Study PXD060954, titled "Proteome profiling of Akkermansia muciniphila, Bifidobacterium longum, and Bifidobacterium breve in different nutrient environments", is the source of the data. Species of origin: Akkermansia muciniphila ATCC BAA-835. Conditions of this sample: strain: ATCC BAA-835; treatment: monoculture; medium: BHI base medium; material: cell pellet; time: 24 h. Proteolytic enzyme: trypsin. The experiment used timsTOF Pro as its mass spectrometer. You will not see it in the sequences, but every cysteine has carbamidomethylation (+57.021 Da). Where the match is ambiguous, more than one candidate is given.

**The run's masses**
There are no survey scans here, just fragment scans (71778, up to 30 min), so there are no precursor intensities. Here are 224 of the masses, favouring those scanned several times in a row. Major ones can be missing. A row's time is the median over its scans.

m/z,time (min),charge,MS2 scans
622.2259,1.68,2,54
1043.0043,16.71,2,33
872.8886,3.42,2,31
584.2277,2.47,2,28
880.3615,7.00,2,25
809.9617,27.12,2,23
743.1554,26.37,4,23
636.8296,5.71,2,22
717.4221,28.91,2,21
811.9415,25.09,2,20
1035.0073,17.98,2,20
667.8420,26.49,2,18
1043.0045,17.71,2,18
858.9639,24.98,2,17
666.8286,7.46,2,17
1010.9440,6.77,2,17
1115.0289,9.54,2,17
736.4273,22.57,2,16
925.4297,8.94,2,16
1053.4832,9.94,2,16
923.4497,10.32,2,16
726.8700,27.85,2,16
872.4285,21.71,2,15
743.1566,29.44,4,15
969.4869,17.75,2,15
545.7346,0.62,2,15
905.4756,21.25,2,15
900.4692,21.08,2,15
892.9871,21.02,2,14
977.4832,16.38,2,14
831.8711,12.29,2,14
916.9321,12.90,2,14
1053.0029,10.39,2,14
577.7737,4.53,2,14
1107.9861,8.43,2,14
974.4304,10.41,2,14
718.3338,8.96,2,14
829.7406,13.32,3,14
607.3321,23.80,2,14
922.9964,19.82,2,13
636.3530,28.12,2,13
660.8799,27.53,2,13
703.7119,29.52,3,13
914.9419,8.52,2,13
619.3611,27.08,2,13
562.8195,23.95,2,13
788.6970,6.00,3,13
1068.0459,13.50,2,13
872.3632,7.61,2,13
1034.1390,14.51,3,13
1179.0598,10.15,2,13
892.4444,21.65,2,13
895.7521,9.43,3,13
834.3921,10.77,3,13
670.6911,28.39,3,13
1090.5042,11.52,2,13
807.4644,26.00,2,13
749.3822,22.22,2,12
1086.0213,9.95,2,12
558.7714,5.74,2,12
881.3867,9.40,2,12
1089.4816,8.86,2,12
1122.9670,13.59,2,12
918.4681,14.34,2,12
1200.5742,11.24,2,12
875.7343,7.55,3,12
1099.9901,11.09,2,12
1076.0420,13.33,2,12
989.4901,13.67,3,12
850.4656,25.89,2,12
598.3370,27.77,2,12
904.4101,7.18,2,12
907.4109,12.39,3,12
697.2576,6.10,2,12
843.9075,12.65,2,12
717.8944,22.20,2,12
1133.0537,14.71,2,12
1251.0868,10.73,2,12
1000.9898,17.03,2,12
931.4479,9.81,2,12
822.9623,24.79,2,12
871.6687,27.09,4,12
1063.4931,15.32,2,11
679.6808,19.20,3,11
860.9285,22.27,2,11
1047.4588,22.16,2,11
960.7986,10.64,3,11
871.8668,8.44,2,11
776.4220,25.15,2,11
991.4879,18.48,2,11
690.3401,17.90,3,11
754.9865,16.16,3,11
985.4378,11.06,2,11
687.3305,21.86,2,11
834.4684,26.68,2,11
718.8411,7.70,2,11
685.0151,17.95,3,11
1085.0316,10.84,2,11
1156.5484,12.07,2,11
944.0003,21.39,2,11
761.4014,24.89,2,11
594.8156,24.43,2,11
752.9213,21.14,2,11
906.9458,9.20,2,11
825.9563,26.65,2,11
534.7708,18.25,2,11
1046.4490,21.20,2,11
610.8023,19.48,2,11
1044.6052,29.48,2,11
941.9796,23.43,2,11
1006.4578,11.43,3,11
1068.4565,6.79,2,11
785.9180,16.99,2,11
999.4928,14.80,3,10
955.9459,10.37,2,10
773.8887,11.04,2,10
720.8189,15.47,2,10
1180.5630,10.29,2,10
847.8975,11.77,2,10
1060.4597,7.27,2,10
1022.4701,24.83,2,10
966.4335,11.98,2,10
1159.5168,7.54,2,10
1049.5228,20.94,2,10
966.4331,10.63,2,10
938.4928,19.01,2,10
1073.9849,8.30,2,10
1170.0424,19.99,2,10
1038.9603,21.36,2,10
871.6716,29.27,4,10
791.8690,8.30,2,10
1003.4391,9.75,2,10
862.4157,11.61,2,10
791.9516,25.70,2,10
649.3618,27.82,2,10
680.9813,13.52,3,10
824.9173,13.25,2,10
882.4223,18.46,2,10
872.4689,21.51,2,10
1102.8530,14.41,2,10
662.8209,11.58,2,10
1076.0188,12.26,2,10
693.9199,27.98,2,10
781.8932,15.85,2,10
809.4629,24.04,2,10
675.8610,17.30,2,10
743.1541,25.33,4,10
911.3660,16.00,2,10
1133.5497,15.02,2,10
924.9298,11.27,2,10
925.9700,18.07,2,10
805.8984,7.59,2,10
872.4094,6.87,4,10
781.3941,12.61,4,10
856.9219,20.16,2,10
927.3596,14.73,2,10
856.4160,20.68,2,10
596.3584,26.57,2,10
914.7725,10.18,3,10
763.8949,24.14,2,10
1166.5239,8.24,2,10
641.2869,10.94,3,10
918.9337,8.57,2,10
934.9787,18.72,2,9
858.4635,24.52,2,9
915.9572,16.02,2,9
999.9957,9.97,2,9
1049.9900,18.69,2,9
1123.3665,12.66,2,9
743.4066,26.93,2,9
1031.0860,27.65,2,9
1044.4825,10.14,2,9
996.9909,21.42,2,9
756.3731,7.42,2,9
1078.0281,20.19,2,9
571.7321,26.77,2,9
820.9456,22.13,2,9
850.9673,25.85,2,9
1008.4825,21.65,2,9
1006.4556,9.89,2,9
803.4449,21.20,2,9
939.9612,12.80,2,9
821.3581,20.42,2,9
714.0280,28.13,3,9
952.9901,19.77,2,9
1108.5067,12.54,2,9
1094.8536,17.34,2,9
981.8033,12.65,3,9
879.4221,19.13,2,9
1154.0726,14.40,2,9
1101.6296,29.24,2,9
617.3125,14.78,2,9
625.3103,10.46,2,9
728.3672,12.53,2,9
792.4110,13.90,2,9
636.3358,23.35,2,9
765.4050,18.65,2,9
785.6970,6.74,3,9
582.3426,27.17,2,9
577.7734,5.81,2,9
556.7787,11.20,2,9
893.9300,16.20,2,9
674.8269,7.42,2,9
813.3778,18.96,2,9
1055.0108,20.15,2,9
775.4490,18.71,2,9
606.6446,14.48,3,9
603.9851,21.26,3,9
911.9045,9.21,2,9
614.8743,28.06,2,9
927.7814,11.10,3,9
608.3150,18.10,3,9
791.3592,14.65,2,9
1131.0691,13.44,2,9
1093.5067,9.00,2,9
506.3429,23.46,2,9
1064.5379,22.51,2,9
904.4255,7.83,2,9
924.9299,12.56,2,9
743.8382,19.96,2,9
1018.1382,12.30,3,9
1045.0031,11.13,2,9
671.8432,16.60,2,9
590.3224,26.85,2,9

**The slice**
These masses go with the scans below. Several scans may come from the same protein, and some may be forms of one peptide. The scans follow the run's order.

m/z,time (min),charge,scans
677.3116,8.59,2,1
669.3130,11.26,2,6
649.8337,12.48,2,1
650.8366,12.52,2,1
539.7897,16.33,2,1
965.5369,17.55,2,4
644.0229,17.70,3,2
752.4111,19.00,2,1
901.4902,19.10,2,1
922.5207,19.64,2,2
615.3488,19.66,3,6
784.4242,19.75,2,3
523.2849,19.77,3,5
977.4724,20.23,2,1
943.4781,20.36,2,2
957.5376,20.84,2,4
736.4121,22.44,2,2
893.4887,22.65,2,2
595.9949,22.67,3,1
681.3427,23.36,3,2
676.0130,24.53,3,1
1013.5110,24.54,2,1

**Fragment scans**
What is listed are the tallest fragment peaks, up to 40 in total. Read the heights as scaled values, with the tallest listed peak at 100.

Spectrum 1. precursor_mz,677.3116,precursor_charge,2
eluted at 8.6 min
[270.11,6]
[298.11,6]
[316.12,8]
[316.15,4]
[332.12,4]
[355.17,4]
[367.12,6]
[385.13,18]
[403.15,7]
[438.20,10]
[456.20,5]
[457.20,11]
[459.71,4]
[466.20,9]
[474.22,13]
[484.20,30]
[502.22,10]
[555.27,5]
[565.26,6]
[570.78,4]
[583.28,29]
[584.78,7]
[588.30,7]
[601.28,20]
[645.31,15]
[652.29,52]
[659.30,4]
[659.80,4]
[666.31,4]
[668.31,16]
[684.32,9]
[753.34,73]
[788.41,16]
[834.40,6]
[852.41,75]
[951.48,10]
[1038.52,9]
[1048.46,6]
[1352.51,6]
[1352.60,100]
Annotated peaks:
652.29 y6
753.34 y7 +T
852.41 y8 +V
951.48 y9 +V
1038.52 y10 +S
316.12 b3 +EGE
403.15 b4 +S
502.22 b5 +V
601.28 b6 +V
588.30 y6-64
788.41 y8-64
834.40 y8-18
298.11 b3-18
385.13 b4-18
484.20 b5-18
583.28 b6-18
684.32 b7-18
474.22 a5
645.31 prec-64^2
668.31 prec-18^2
316.15 int ESV
332.12 int PM[+15.9949]S
Putative IDs:
* EGESVVTPM[+15.9949]SSSK (prob. 90%)
Source protein: Type II secretion system protein (Amuc_1584, B2ULL7)

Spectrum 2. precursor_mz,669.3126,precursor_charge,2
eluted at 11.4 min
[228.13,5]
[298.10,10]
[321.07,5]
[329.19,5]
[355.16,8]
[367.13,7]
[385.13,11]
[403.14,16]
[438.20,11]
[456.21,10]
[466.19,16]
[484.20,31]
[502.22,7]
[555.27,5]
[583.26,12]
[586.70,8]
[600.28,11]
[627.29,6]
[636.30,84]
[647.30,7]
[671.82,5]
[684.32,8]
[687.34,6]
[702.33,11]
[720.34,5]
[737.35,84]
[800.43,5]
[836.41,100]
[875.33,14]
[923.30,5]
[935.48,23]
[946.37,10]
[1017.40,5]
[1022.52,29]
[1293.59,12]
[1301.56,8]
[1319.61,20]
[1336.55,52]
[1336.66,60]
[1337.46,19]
Against scan 1, the neutral mass is about 16.00 Da lighter. Recurring here: scan 1's b4 and b5. Shifted by that mass: scan 1's y6 to 636.30, y7 to 737.35, y8 to 836.41, y9 to 935.48, y10 to 1022.52.
Annotated peaks:
636.30 y6
737.35 y7 +T
836.41 y8 +V
935.48 y9 +V
1022.52 y10 +S
403.14 b4
502.22 b5 +V
702.33 b7 +VT
298.10 b3-18
385.13 b4-18
484.20 b5-18
684.32 b7-18
Putative IDs:
* EGESVVTPMSSSK (prob. 90%)
Source protein: Type II secretion system protein (Amuc_1584, B2ULL7)

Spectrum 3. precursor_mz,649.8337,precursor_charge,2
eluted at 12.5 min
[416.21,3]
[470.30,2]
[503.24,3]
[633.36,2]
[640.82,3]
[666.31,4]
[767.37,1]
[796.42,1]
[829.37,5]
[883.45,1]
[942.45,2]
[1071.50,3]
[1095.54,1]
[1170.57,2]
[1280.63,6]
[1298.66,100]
Annotated peaks:
416.21 y4
503.24 y5 +S
666.31 y6 +Y
829.37 y7 +Y
942.45 y8 +L
1071.50 y9 +E
1170.57 y10 +V
470.30 b4
633.36 b5 +Y
796.42 b6 +Y
883.45 b7 +S
1095.54 b9 +PD
640.82 prec-18^2
1298.66 prec
Putative IDs:
* KVELYYSPDGK (prob. 99%)
Source protein: Putative beta-lactamase-inhibitor-like PepSY-like domain-containing protein (Amuc_0895, B2UQJ3)

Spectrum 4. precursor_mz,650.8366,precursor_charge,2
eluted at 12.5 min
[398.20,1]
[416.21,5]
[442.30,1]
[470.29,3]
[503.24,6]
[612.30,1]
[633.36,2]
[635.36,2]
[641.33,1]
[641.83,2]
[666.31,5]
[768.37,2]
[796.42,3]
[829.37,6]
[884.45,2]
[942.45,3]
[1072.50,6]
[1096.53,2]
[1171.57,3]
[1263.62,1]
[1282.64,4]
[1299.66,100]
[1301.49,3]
Annotated peaks:
416.21 y4
503.24 y5 +S
666.31 y6 +Y
829.37 y7 +Y
942.45 y8 +L
470.29 b4
633.36 b5 +Y
796.42 b6 +Y
398.20 y4-18
442.30 a4
641.33 prec-17^2
641.83 prec-17^2 13C
Putative IDs:
* KVELYYSPDGK isolated at M+2 (prob. 99%)
Source protein: Putative beta-lactamase-inhibitor-like PepSY-like domain-containing protein (Amuc_0895, B2UQJ3)

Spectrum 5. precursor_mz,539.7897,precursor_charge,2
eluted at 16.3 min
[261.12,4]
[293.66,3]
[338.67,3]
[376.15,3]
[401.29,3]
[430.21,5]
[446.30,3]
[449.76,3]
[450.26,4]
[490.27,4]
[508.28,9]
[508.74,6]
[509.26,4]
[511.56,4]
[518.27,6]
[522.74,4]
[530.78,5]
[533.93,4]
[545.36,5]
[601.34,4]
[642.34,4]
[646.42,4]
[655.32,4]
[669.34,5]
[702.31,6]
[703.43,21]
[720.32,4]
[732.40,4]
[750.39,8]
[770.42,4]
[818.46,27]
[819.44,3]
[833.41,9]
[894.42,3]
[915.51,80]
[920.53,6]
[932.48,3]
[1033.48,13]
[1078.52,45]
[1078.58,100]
Annotated peaks:
446.30 y4
545.36 y5 +V
646.42 y6 +T
703.43 y7 +G
818.46 y8 +D
915.51 y9 +P
261.12 b2 +YP
376.15 b3 +D
720.32 b7
833.41 b8 +L
932.48 b9 +V
702.31 b7-18
530.78 prec-18^2
1078.58 prec
Putative IDs:
* YPDGTVSLVK (prob. 99%)
Source protein: Putative beta-lactamase-inhibitor-like PepSY-like domain-containing protein (Amuc_0895, B2UQJ3)

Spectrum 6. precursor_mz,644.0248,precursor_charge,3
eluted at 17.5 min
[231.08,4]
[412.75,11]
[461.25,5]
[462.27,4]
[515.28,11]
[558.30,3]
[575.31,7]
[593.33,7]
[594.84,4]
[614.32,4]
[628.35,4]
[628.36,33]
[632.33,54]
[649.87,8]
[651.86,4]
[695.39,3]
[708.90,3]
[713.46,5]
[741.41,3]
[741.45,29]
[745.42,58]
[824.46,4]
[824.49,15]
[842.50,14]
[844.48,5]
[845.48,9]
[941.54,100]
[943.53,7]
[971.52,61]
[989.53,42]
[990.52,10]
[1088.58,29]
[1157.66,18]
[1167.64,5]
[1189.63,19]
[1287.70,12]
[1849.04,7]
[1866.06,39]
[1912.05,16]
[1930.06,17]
Annotated peaks:
575.31 y5
632.33 y6 +G
745.42 y7 +I
844.48 y8 +V
941.54 y9 +P
1088.58 y10 +M[+15.9949]
1189.63 y11 +T
651.86 y12^2 +L
515.28 b5
628.36 b6 +L
741.45 b7 +L
842.50 b8 +T
989.53 b9 +M[+15.9949]
593.33 b11^2 +PV
649.87 b12^2 +I
558.30 y5-17
614.32 y6-18
462.27 y9-18^2
824.49 b8-18
412.75 b8-18^2
971.52 b9-18
1167.64 b11-18
713.46 a7
1930.06 prec
Putative IDs:
* KIDSALLTM[+15.9949]PVIGNVQSK (prob. 99%)
Source protein: Type II secretion system protein (Amuc_1584, B2ULL7)

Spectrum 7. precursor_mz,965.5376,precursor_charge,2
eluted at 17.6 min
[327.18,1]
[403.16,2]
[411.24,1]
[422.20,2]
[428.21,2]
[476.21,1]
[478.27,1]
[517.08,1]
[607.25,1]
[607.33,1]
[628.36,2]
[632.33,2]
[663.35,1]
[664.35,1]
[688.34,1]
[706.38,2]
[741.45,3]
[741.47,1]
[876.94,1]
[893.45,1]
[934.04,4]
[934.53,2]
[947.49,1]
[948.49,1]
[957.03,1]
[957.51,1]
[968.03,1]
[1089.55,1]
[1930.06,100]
The same neutral mass as scan 6, in a different charge state and at about the same time. Shared peaks include scan 6's b6, b7 and y6.
Annotated peaks:
632.33 y6
628.36 b6
741.45 b7 +L
957.03 prec-17^2
1930.06 prec
Putative IDs:
* KIDSALLTM[+15.9949]PVIGNVQSK (prob. 60%)
Source protein: Type II secretion system protein (Amuc_1584, B2ULL7), if the peptide is right

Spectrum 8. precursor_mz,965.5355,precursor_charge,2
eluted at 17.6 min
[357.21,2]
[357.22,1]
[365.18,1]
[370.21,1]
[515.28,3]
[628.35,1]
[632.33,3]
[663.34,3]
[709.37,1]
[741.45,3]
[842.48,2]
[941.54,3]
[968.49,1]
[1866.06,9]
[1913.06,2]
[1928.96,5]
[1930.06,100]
The same neutral mass as scan 6, in a different charge state and at about the same time. The peaks in common include scan 6's b5, b6, b7, b8, y6 and y9.
Annotated peaks:
632.33 y6
941.54 y9 +PVI
357.21 b3 +KID
515.28 b5 +SA
628.35 b6 +L
741.45 b7 +L
842.48 b8 +T
1930.06 prec
Putative IDs:
* KIDSALLTM[+15.9949]PVIGNVQSK (prob. 90%)
Source protein: Type II secretion system protein (Amuc_1584, B2ULL7)

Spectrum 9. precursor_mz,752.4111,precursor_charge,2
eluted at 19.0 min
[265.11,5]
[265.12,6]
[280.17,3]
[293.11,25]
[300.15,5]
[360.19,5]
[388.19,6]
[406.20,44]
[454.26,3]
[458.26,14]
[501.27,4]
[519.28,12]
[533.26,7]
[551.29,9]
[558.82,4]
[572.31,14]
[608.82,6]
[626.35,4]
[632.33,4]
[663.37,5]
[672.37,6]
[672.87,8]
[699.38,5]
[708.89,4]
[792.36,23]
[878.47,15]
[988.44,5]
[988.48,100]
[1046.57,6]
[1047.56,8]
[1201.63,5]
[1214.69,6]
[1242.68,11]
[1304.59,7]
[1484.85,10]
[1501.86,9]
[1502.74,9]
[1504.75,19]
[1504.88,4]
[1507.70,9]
Annotated peaks:
458.26 y5
626.35 y7 +PA
300.15 b3 +ADI
878.47 b8
1046.57 b10 +PA
572.31 b11^2 +P
1242.68 b12 +V
672.37 b13^2 +T
663.37 b13-18^2
699.38 b14-17^2
1214.69 a12
672.87 b13^2 13C
Putative IDs:
* ADISLQHLPAPVTAA (prob. 85%)
Source protein: Putative beta-lactamase-inhibitor-like PepSY-like domain-containing protein (Amuc_0895, B2UQJ3)

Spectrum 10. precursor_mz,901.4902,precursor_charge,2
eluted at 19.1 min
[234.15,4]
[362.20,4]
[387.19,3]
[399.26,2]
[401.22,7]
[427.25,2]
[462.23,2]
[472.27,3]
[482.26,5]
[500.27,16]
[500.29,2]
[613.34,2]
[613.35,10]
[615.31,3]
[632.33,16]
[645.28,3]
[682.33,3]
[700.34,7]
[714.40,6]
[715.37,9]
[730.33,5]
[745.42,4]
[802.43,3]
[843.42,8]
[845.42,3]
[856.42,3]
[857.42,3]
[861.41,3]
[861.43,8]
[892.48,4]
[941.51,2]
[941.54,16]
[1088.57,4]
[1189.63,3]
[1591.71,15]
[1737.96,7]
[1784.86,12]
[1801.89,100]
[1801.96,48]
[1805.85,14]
Compared with scan 6, this peptide measures about 128.09 Da lighter. Shared peaks include scan 6's y6, y7, y9, y10 and y11. Shifted by that mass: that scan's b5 to 387.19 (b4 here), b6 to 500.27 (b5 here), b7 to 613.35 (b6 here), b8 to 714.40 (b7 here), b9 to 861.43 (b8 here).
Annotated peaks:
234.15 y2 +SK
362.20 y3 +Q
632.33 y6 +GNV
745.42 y7 +I
941.54 y9 +PV
1088.57 y10 +M[+15.9949]
1189.63 y11 +T
387.19 b4
500.27 b5 +L
613.35 b6 +L
714.40 b7 +T
861.43 b8 +M[+15.9949]
615.31 y6-17
482.26 b5-18
843.42 b8-18
472.27 a5
892.48 prec-18^2
Putative IDs:
* IDSALLTM[+15.9949]PVIGNVQSK (prob. 99%)
Source protein: Type II secretion system protein (Amuc_1584, B2ULL7)

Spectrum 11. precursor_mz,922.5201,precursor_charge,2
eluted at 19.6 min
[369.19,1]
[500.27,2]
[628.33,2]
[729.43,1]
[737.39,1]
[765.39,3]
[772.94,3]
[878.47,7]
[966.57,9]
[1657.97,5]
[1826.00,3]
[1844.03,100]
Annotated peaks:
966.57 y10
729.43 y14^2
772.94 y15^2 +S
1657.97 y16 +I
500.27 b5
628.33 b6 +Q
765.39 b7 +H
878.47 b8 +L
737.39 a7
1844.03 prec
Putative IDs:
* ADISLQHLPAPVTAAIAR (prob. 90%)
Source protein: Putative beta-lactamase-inhibitor-like PepSY-like domain-containing protein (Amuc_0895, B2UQJ3)

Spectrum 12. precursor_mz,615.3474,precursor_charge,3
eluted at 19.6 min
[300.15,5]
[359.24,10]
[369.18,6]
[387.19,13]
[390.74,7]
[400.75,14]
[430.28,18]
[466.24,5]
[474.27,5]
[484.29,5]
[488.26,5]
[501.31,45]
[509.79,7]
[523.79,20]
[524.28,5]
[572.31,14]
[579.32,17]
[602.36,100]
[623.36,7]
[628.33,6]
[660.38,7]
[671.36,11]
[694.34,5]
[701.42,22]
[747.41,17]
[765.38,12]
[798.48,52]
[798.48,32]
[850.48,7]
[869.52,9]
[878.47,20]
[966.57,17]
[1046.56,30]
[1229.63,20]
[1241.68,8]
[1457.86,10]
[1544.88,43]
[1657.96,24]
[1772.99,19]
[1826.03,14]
Same neutral mass as scan 11, at another charge and at about the same time. Recurring here: scan 11's b6, b7, b8, y10 and y16.
Annotated peaks:
359.24 y3 +IAR
430.28 y4 +A
501.31 y5 +A
602.36 y6 +T
701.42 y7 +V
798.48 y8 +P
869.52 y9 +A
966.57 y10 +P
1457.86 y14
1544.88 y15 +S
1657.96 y16 +I
1772.99 y17 +D
300.15 b3 +ADI
387.19 b4 +S
628.33 b6 +LQ
765.38 b7 +H
878.47 b8 +L
488.26 b9^2 +P
1046.56 b10 +A
523.79 b10^2
572.31 b11^2 +P
484.29 y5-17
390.74 y8-18^2
369.18 b4-18
850.48 a8
466.24 int SLQH
Putative IDs:
* ADISLQHLPAPVTAAIAR (prob. 99%)
Source protein: Putative beta-lactamase-inhibitor-like PepSY-like domain-containing protein (Amuc_0895, B2UQJ3)

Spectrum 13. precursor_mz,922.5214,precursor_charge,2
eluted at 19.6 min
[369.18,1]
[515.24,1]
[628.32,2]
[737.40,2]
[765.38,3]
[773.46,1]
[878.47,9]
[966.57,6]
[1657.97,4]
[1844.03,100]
Same precursor as scan 11 and at about the same time. Recurring here: that scan's b6, b7, b8, y10 and y16.
Annotated peaks:
966.57 y10
1657.97 y16
628.32 b6
765.38 b7 +H
878.47 b8 +L
369.18 b4-18
1844.03 prec
Putative IDs:
* ADISLQHLPAPVTAAIAR (prob. 60%)
Source protein: Putative beta-lactamase-inhibitor-like PepSY-like domain-containing protein (Amuc_0895, B2UQJ3), if the peptide is right

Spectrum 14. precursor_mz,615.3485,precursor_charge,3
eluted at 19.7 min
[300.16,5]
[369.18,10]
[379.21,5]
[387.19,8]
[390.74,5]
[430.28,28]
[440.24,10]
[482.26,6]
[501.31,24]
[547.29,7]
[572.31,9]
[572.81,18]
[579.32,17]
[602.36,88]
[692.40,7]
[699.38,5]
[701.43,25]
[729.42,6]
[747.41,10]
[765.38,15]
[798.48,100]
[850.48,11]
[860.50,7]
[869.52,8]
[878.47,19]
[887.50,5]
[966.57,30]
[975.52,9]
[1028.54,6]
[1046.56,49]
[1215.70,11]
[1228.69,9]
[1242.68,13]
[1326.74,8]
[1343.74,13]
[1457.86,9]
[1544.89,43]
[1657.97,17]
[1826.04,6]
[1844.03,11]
Same neutral mass as scan 11, at another charge and at about the same time. Shared peaks include that scan's b7, b8, y10, y14^2 and y16.
Annotated peaks:
430.28 y4
501.31 y5 +A
602.36 y6 +T
701.43 y7 +V
798.48 y8 +P
869.52 y9 +A
966.57 y10 +P
1457.86 y14
729.42 y14^2
1544.89 y15 +S
1657.97 y16 +I
300.16 b3 +ADI
387.19 b4 +S
765.38 b7 +LQH
878.47 b8 +L
975.52 b9 +P
1046.56 b10 +A
572.31 b11^2 +P
1242.68 b12 +V
1343.74 b13 +T
390.74 y8-18^2
369.18 b4-18
482.26 b5-18
1028.54 b10-18
699.38 b14-17^2
850.48 a8
1844.03 prec
379.21 int LQH
Putative IDs:
* ADISLQHLPAPVTAAIAR (prob. 99%)
Source protein: Putative beta-lactamase-inhibitor-like PepSY-like domain-containing protein (Amuc_0895, B2UQJ3)

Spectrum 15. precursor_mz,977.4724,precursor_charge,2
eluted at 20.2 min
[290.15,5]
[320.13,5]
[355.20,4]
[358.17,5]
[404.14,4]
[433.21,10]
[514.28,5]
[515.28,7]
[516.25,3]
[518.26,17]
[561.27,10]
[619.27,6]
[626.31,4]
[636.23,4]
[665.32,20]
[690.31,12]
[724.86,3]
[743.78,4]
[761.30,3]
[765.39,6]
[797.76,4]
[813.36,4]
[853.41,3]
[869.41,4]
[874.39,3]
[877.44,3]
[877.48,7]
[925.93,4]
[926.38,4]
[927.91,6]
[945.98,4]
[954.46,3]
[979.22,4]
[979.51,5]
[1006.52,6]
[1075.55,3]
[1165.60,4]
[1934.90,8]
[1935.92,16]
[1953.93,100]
Annotated peaks: none made
Putative IDs: no confident match
Several fragments fit a peptide of similar m/z: ATM[+15.9949]LQETTGELVFEVDR/2 at m/z 977.97, with y2 290.15, b3 320.13, b4 433.21, y4 518.26, b5 561.27, y5 665.32, b6 690.31, y7 877.48, y8 1006.52

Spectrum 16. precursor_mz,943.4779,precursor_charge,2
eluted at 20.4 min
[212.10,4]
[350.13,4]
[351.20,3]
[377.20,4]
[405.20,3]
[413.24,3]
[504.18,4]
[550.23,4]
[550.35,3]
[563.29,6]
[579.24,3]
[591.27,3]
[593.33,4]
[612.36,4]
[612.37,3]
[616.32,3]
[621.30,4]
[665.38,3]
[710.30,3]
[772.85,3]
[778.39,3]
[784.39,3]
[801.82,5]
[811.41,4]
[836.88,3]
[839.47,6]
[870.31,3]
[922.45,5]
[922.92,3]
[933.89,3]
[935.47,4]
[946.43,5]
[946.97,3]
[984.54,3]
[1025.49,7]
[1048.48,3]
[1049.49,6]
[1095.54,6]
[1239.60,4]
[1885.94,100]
Annotated peaks: none made
Putative IDs: unidentified

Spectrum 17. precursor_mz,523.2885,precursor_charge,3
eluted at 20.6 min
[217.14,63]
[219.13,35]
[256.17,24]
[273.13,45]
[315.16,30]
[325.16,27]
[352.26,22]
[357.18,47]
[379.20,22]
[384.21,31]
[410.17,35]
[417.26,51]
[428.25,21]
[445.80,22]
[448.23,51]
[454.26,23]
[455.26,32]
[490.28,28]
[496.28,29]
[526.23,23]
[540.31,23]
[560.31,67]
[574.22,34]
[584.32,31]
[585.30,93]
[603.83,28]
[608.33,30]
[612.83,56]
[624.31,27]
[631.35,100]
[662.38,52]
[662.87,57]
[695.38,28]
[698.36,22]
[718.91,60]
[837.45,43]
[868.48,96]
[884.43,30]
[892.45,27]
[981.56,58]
Annotated peaks:
448.23 y4
585.30 y5 +H
868.48 y8 +GLI
981.56 y9 +I
584.32 y11^2 +DA
612.83 y12^2 +G
718.91 y14^2 +IV
603.83 y12-18^2
217.14 a2
357.18 int GDAI
Putative IDs:
* MIVGDAIGLIHDSVK (prob. 99%)
Source protein: Type II secretion system protein (Amuc_1584, B2ULL7)

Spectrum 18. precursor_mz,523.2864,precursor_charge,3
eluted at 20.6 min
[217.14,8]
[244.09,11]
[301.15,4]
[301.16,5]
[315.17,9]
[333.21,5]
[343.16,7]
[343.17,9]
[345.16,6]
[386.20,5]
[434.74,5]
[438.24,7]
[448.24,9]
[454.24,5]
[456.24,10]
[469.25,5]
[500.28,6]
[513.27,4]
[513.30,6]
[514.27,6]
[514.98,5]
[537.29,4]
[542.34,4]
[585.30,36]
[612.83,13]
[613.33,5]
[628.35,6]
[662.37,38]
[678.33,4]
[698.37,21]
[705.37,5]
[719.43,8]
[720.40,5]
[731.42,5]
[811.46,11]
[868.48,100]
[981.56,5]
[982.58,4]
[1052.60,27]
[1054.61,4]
The same precursor as scan 17 and at about the same time. Recurring here: scan 17's y4, y5, y8, y9 and y12^2.
Annotated peaks:
333.21 y3 +SVK
448.24 y4 +D
585.30 y5 +H
698.37 y6 +I
811.46 y7 +L
868.48 y8 +G
434.74 y8^2
981.56 y9 +I
1052.60 y10 +A
612.83 y12^2 +GD
662.37 y13^2 +V
217.14 a2
244.09 int GDA
Putative IDs:
* MIVGDAIGLIHDSVK (prob. 99%)
Source protein: Type II secretion system protein (Amuc_1584, B2ULL7)

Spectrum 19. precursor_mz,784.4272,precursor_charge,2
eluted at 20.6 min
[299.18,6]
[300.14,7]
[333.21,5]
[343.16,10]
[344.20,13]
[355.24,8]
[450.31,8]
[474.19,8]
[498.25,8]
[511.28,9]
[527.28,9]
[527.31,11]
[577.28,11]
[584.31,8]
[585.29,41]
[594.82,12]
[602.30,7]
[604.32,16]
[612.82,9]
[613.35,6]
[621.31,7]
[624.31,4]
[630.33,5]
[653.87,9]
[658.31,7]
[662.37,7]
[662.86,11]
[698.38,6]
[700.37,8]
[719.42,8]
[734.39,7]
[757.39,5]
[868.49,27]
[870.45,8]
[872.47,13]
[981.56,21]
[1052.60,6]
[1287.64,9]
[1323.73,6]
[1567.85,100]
The same neutral mass as scan 18, at another charge and at about the same time. Shared peaks include that scan's y3, y5, y6, y8, y9, y10, y12^2 and y13^2.
Annotated peaks:
333.21 y3 +SVK
585.29 y5 +HD
698.38 y6 +I
868.49 y8 +GL
981.56 y9 +I
1052.60 y10 +A
584.31 y11^2 +D
612.82 y12^2 +G
1323.73 y13 +V
662.37 y13^2
344.20 b3 +MIV
700.37 b7
757.39 b8 +G
604.32 y12-17^2
498.25 b5-18
1567.85 prec
343.16 int VGDA
Putative IDs:
* MIVGDAIGLIHDSVK (prob. 99%)
Source protein: Type II secretion system protein (Amuc_1584, B2ULL7)

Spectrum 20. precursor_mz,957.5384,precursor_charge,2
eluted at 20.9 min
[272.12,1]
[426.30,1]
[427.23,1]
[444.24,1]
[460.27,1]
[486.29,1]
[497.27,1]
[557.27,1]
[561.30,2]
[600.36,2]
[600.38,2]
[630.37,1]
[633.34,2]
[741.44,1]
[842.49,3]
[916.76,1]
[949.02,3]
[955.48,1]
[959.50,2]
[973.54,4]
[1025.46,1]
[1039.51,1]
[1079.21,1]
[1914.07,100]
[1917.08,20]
Compared with scan 6, the neutral mass is about 15.99 Da lighter. Recurring here: that scan's b7 and b8. Shifted by that mass: scan 6's b9 to 973.54.
Annotated peaks:
444.24 b4
741.44 b7 +ALL
842.49 b8 +T
973.54 b9 +M
497.27 b5-18
949.02 prec-17^2
1914.07 prec
Putative IDs:
* KIDSALLTMPVIGNVQSK (prob. 60%)
Source protein: Type II secretion system protein (Amuc_1584, B2ULL7), if the peptide is right

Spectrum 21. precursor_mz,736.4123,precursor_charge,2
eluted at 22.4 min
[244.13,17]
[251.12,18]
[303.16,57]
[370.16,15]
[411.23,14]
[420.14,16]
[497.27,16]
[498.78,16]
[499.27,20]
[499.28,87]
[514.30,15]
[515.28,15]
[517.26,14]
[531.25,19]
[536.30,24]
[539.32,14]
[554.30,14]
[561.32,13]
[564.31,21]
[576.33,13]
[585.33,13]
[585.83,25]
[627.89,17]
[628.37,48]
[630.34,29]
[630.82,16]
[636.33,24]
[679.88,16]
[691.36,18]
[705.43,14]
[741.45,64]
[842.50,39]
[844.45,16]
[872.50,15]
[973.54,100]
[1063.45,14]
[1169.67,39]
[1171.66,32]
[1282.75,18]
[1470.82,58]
Against scan 6, this peptide measures about 458.24 Da lighter. Shared peaks include scan 6's b5, b6, b7 and b8. Shifted by that mass: scan 6's y10 to 630.34 (y6 here).
Annotated peaks:
303.16 y3 +IGN
499.28 y5 +PV
630.34 y6 +M
844.45 y8 +LT
515.28 b5
628.37 b6 +L
741.45 b7 +L
842.50 b8 +T
973.54 b9 +M
1169.67 b11 +PV
585.33 b11^2
1282.75 b12 +I
497.27 b5-18
576.33 b11-18^2
Putative IDs:
* KIDSALLTMPVIGN (prob. 99%)
Source protein: Type II secretion system protein (Amuc_1584, B2ULL7)

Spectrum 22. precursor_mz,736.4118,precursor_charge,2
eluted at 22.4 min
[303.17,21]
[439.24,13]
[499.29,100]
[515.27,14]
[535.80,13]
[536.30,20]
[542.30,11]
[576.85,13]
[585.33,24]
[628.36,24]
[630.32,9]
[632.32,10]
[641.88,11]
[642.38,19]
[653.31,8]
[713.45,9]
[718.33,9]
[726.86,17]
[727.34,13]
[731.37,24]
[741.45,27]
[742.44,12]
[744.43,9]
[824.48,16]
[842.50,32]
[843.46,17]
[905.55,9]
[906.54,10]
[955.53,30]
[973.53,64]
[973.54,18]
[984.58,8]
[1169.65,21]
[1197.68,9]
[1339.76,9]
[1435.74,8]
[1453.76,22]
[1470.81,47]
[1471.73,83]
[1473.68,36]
Same precursor as scan 21 and at about the same time. Shared peaks include scan 21's b7, b8, b9, b11, b11^2, y3, y5 and y6.
Annotated peaks:
303.17 y3 +IGN
499.29 y5 +PV
630.32 y6 +M
731.37 y7 +T
515.27 b5
628.36 b6 +L
741.45 b7 +L
842.50 b8 +T
973.54 b9 +M
535.80 b10^2 +P
1169.65 b11 +V
585.33 b11^2
641.88 b12^2 +I
1339.76 b13 +G
824.48 b8-18
955.53 b9-18
Putative IDs:
* KIDSALLTMPVIGN (prob. 99%)
Source protein: Type II secretion system protein (Amuc_1584, B2ULL7)

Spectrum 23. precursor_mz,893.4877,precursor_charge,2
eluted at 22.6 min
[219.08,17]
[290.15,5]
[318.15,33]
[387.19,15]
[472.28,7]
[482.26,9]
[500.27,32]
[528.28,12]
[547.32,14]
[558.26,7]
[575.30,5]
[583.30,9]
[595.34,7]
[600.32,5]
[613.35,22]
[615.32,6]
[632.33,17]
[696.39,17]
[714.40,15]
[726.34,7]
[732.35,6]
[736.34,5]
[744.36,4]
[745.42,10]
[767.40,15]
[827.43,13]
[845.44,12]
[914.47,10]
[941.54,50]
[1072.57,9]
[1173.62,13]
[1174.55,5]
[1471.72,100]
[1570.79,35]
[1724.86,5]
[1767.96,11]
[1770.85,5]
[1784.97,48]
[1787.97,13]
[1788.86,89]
Compared with scan 10, the neutral mass is about 16.00 Da lighter. Recurring here: that scan's b4, b5, b6, b7, y6, y7 and y9. Moved by the same mass: scan 10's b8 to 845.44, y10 to 1072.57, y11 to 1173.62.
Annotated peaks:
632.33 y6
745.42 y7 +I
941.54 y9 +PV
1072.57 y10 +M
1173.62 y11 +T
387.19 b4
500.27 b5 +L
613.35 b6 +L
714.40 b7 +T
845.44 b8 +M
528.28 y10-17^2
482.26 b5-18
595.34 b6-18
696.39 b7-18
827.43 b8-18
472.28 a5
Putative IDs:
* IDSALLTMPVIGNVQSK (prob. 99%)
Source protein: Type II secretion system protein (Amuc_1584, B2ULL7)

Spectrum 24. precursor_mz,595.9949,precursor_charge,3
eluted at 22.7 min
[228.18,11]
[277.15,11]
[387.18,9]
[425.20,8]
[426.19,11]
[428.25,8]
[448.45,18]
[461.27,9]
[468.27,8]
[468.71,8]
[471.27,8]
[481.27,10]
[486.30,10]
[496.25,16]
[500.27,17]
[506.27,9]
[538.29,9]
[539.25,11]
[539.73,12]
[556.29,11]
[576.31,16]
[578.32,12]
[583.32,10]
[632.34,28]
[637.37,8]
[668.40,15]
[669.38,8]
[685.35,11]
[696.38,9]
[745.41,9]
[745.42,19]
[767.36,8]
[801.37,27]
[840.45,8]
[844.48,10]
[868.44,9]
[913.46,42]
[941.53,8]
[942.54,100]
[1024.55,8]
Same neutral mass as scan 23, in a different charge state and at about the same time. Recurring here: that scan's b4, b5, y6, y7 and y9.
Annotated peaks:
461.27 y4
632.34 y6 +GN
745.42 y7 +I
844.48 y8 +V
941.53 y9 +P
471.27 y9^2
387.18 b4
500.27 b5 +L
578.32 y11-18^2
696.38 b7-18
481.27 int PVIGN
Putative IDs:
* IDSALLTMPVIGNVQSK (prob. 90%)
Source protein: Type II secretion system protein (Amuc_1584, B2ULL7)

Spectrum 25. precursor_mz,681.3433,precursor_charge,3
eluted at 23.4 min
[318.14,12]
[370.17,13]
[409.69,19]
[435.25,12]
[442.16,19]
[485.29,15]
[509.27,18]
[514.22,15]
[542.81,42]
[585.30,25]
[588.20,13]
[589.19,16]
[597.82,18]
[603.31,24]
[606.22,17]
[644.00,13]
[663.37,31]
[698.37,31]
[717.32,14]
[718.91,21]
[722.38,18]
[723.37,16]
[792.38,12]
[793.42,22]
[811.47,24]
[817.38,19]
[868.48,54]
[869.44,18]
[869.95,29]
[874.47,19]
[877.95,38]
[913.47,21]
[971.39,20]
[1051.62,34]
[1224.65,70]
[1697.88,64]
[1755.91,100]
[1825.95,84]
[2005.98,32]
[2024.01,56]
Relative to scan 17, the neutral mass is about 474.16 Da heavier. The peaks in common include that scan's y5, y8 and y14^2.
Annotated peaks:
585.30 y5
811.47 y7 +LI
868.48 y8 +G
1224.65 y12
718.91 y14^2 +IV
1697.88 y16 +NM[+15.9949]
877.95 y17^2 +G
1825.95 y18 +A
913.47 y18^2
606.22 b6
869.44 y17-17^2
442.16 b5-17
588.20 b6-18
589.19 b6-17
869.95 y17-17^2 13C
Putative IDs:
* DTAGNM[+15.9949]IVGDAIGLIHDSVK (prob. 90%)
Source protein: Type II secretion system protein (Amuc_1584, B2ULL7)

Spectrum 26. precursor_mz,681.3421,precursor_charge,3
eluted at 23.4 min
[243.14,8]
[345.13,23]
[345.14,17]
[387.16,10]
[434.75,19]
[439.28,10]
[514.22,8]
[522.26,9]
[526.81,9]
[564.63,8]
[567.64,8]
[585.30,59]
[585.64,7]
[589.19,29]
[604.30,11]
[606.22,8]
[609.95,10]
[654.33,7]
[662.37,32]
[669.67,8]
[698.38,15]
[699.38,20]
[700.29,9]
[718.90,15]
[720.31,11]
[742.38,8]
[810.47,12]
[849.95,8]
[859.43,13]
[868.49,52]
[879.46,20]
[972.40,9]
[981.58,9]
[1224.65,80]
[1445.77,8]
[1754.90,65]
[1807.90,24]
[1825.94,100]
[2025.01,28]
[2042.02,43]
The same precursor as scan 25 and at about the same time. Recurring here: scan 25's b6, y5, y8, y12, y14^2 and y18.
Annotated peaks:
585.30 y5
698.38 y6 +I
868.49 y8 +GL
434.75 y8^2
981.58 y9 +I
526.81 y10^2 +A
1224.65 y12 +GD
662.37 y13^2 +V
718.90 y14^2 +I
1754.90 y17 +GNM[+15.9949]
585.64 y17^3
1825.94 y18 +A
345.14 b4
606.22 b6 +NM[+15.9949]
1807.90 y18-18
589.19 b6-17
972.40 b10-18
2042.02 prec
Putative IDs:
* DTAGNM[+15.9949]IVGDAIGLIHDSVK (prob. 99%)
Source protein: Type II secretion system protein (Amuc_1584, B2ULL7)

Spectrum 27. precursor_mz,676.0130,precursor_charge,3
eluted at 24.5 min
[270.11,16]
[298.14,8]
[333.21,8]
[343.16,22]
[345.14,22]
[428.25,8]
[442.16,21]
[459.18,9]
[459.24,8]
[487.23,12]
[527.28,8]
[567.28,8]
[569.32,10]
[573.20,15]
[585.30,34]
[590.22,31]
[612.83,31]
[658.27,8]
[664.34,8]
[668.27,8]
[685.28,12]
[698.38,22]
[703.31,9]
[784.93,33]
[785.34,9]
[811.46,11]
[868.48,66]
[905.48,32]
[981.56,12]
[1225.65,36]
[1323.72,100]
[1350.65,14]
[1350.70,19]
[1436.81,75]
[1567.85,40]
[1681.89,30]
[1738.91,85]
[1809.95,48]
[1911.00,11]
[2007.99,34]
Compared with scan 26, the neutral mass is about 15.99 Da lighter. Shared peaks include scan 26's b4, y5, y6, y8 and y9. Moved by the same mass: that scan's b6 to 590.22, y17 to 1738.91, y18 to 1809.95.
Annotated peaks:
333.21 y3 +SVK
585.30 y5 +HD
698.38 y6 +I
811.46 y7 +L
868.48 y8 +G
981.56 y9 +I
612.83 y12^2 +GDA
1323.72 y13 +V
1436.81 y14 +I
1567.85 y15 +M
1681.89 y16 +N
1738.91 y17 +G
1809.95 y18 +A
905.48 y18^2
1911.00 y19 +T
345.14 b4
459.18 b5 +N
590.22 b6 +M
703.31 b7 +I
567.28 y5-18
270.11 b3-18
442.16 b5-17
573.20 b6-17
785.34 b8-17
343.16 int VGDA
Putative IDs:
* DTAGNMIVGDAIGLIHDSVK (prob. 99%)
Source protein: Type II secretion system protein (Amuc_1584, B2ULL7)

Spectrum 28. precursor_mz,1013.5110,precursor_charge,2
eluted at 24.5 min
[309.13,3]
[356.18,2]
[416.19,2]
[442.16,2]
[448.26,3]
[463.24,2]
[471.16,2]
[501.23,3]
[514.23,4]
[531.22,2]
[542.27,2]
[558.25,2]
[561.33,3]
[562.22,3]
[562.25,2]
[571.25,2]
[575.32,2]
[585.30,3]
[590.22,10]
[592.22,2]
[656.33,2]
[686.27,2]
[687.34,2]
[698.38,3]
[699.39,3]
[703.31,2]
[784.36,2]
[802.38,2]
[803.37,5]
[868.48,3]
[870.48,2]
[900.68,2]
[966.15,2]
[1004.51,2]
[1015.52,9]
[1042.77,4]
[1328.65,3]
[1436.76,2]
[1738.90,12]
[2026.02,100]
The same neutral mass as scan 27, at another charge and at about the same time. Recurring here: scan 27's b6, b7, y5, y6, y8 and y17.
Annotated peaks:
585.30 y5
698.38 y6 +I
868.48 y8 +GL
1738.90 y17
590.22 b6
703.31 b7 +I
802.38 b8 +V
1328.65 b14
575.32 y11-18^2
442.16 b5-17
686.27 b7-17
784.36 b8-18
562.22 a6
1004.51 prec-18^2
2026.02 prec
416.19 int GNMI
Putative IDs:
* DTAGNMIVGDAIGLIHDSVK (prob. 90%)
Source protein: Type II secretion system protein (Amuc_1584, B2ULL7)

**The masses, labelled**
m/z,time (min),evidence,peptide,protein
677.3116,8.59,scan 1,EGESVVTPM[+15.9949]SSSK,Type II secretion system protein (B2ULL7)
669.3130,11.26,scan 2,EGESVVTPMSSSK,Type II secretion system protein (B2ULL7)
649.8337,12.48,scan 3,KVELYYSPDGK,Putative beta-lactamase-inhibitor-like PepSY-like domain-containing protein (B2UQJ3)
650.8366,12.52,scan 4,KVELYYSPDGK isolated at M+2,Putative beta-lactamase-inhibitor-like PepSY-like domain-containing protein (B2UQJ3)
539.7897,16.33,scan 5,YPDGTVSLVK,Putative beta-lactamase-inhibitor-like PepSY-like domain-containing protein (B2UQJ3)
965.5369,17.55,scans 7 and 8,KIDSALLTM[+15.9949]PVIGNVQSK,Type II secretion system protein (B2ULL7)
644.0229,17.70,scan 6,KIDSALLTM[+15.9949]PVIGNVQSK,Type II secretion system protein (B2ULL7)
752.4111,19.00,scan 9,ADISLQHLPAPVTAA,Putative beta-lactamase-inhibitor-like PepSY-like domain-containing protein (B2UQJ3)
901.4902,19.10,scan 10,IDSALLTM[+15.9949]PVIGNVQSK,Type II secretion system protein (B2ULL7)
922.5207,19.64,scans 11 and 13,ADISLQHLPAPVTAAIAR,Putative beta-lactamase-inhibitor-like PepSY-like domain-containing protein (B2UQJ3)
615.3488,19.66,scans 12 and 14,ADISLQHLPAPVTAAIAR,Putative beta-lactamase-inhibitor-like PepSY-like domain-containing protein (B2UQJ3)
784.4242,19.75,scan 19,MIVGDAIGLIHDSVK,Type II secretion system protein (B2ULL7)
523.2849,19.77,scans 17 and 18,MIVGDAIGLIHDSVK,Type II secretion system protein (B2ULL7)
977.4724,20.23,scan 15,unlabelled,-
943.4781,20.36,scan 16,unlabelled,-
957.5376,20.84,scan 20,KIDSALLTMPVIGNVQSK (uncertain),"Type II secretion system protein (B2ULL7), if the peptide is right"
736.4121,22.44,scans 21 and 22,KIDSALLTMPVIGN,Type II secretion system protein (B2ULL7)
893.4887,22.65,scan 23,IDSALLTMPVIGNVQSK,Type II secretion system protein (B2ULL7)
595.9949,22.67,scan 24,IDSALLTMPVIGNVQSK,Type II secretion system protein (B2ULL7)
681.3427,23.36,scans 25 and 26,DTAGNM[+15.9949]IVGDAIGLIHDSVK,Type II secretion system protein (B2ULL7)
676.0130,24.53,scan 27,DTAGNMIVGDAIGLIHDSVK,Type II secretion system protein (B2ULL7)
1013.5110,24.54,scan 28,DTAGNMIVGDAIGLIHDSVK,Type II secretion system protein (B2ULL7)

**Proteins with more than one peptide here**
- Scans 1, 2, 6, 8, 10, 17, 18, 19, 21, 22, 23, 24, 25, 26, 27 and 28: 6 peptides of Type II secretion system protein (Amuc_1584, B2ULL7). These scans cover residues 268-285 and 314-346 of its 422 residues. Scans 7 and 20 may belong here too.
- Scans 3, 4, 5, 9, 11, 12 and 14: 4 peptides of Putative beta-lactamase-inhibitor-like PepSY-like domain-containing protein (Amuc_0895, B2UQJ3). These scans cover residues 73-100 and 134-144 of its 152 residues. Scan 13 may belong here too.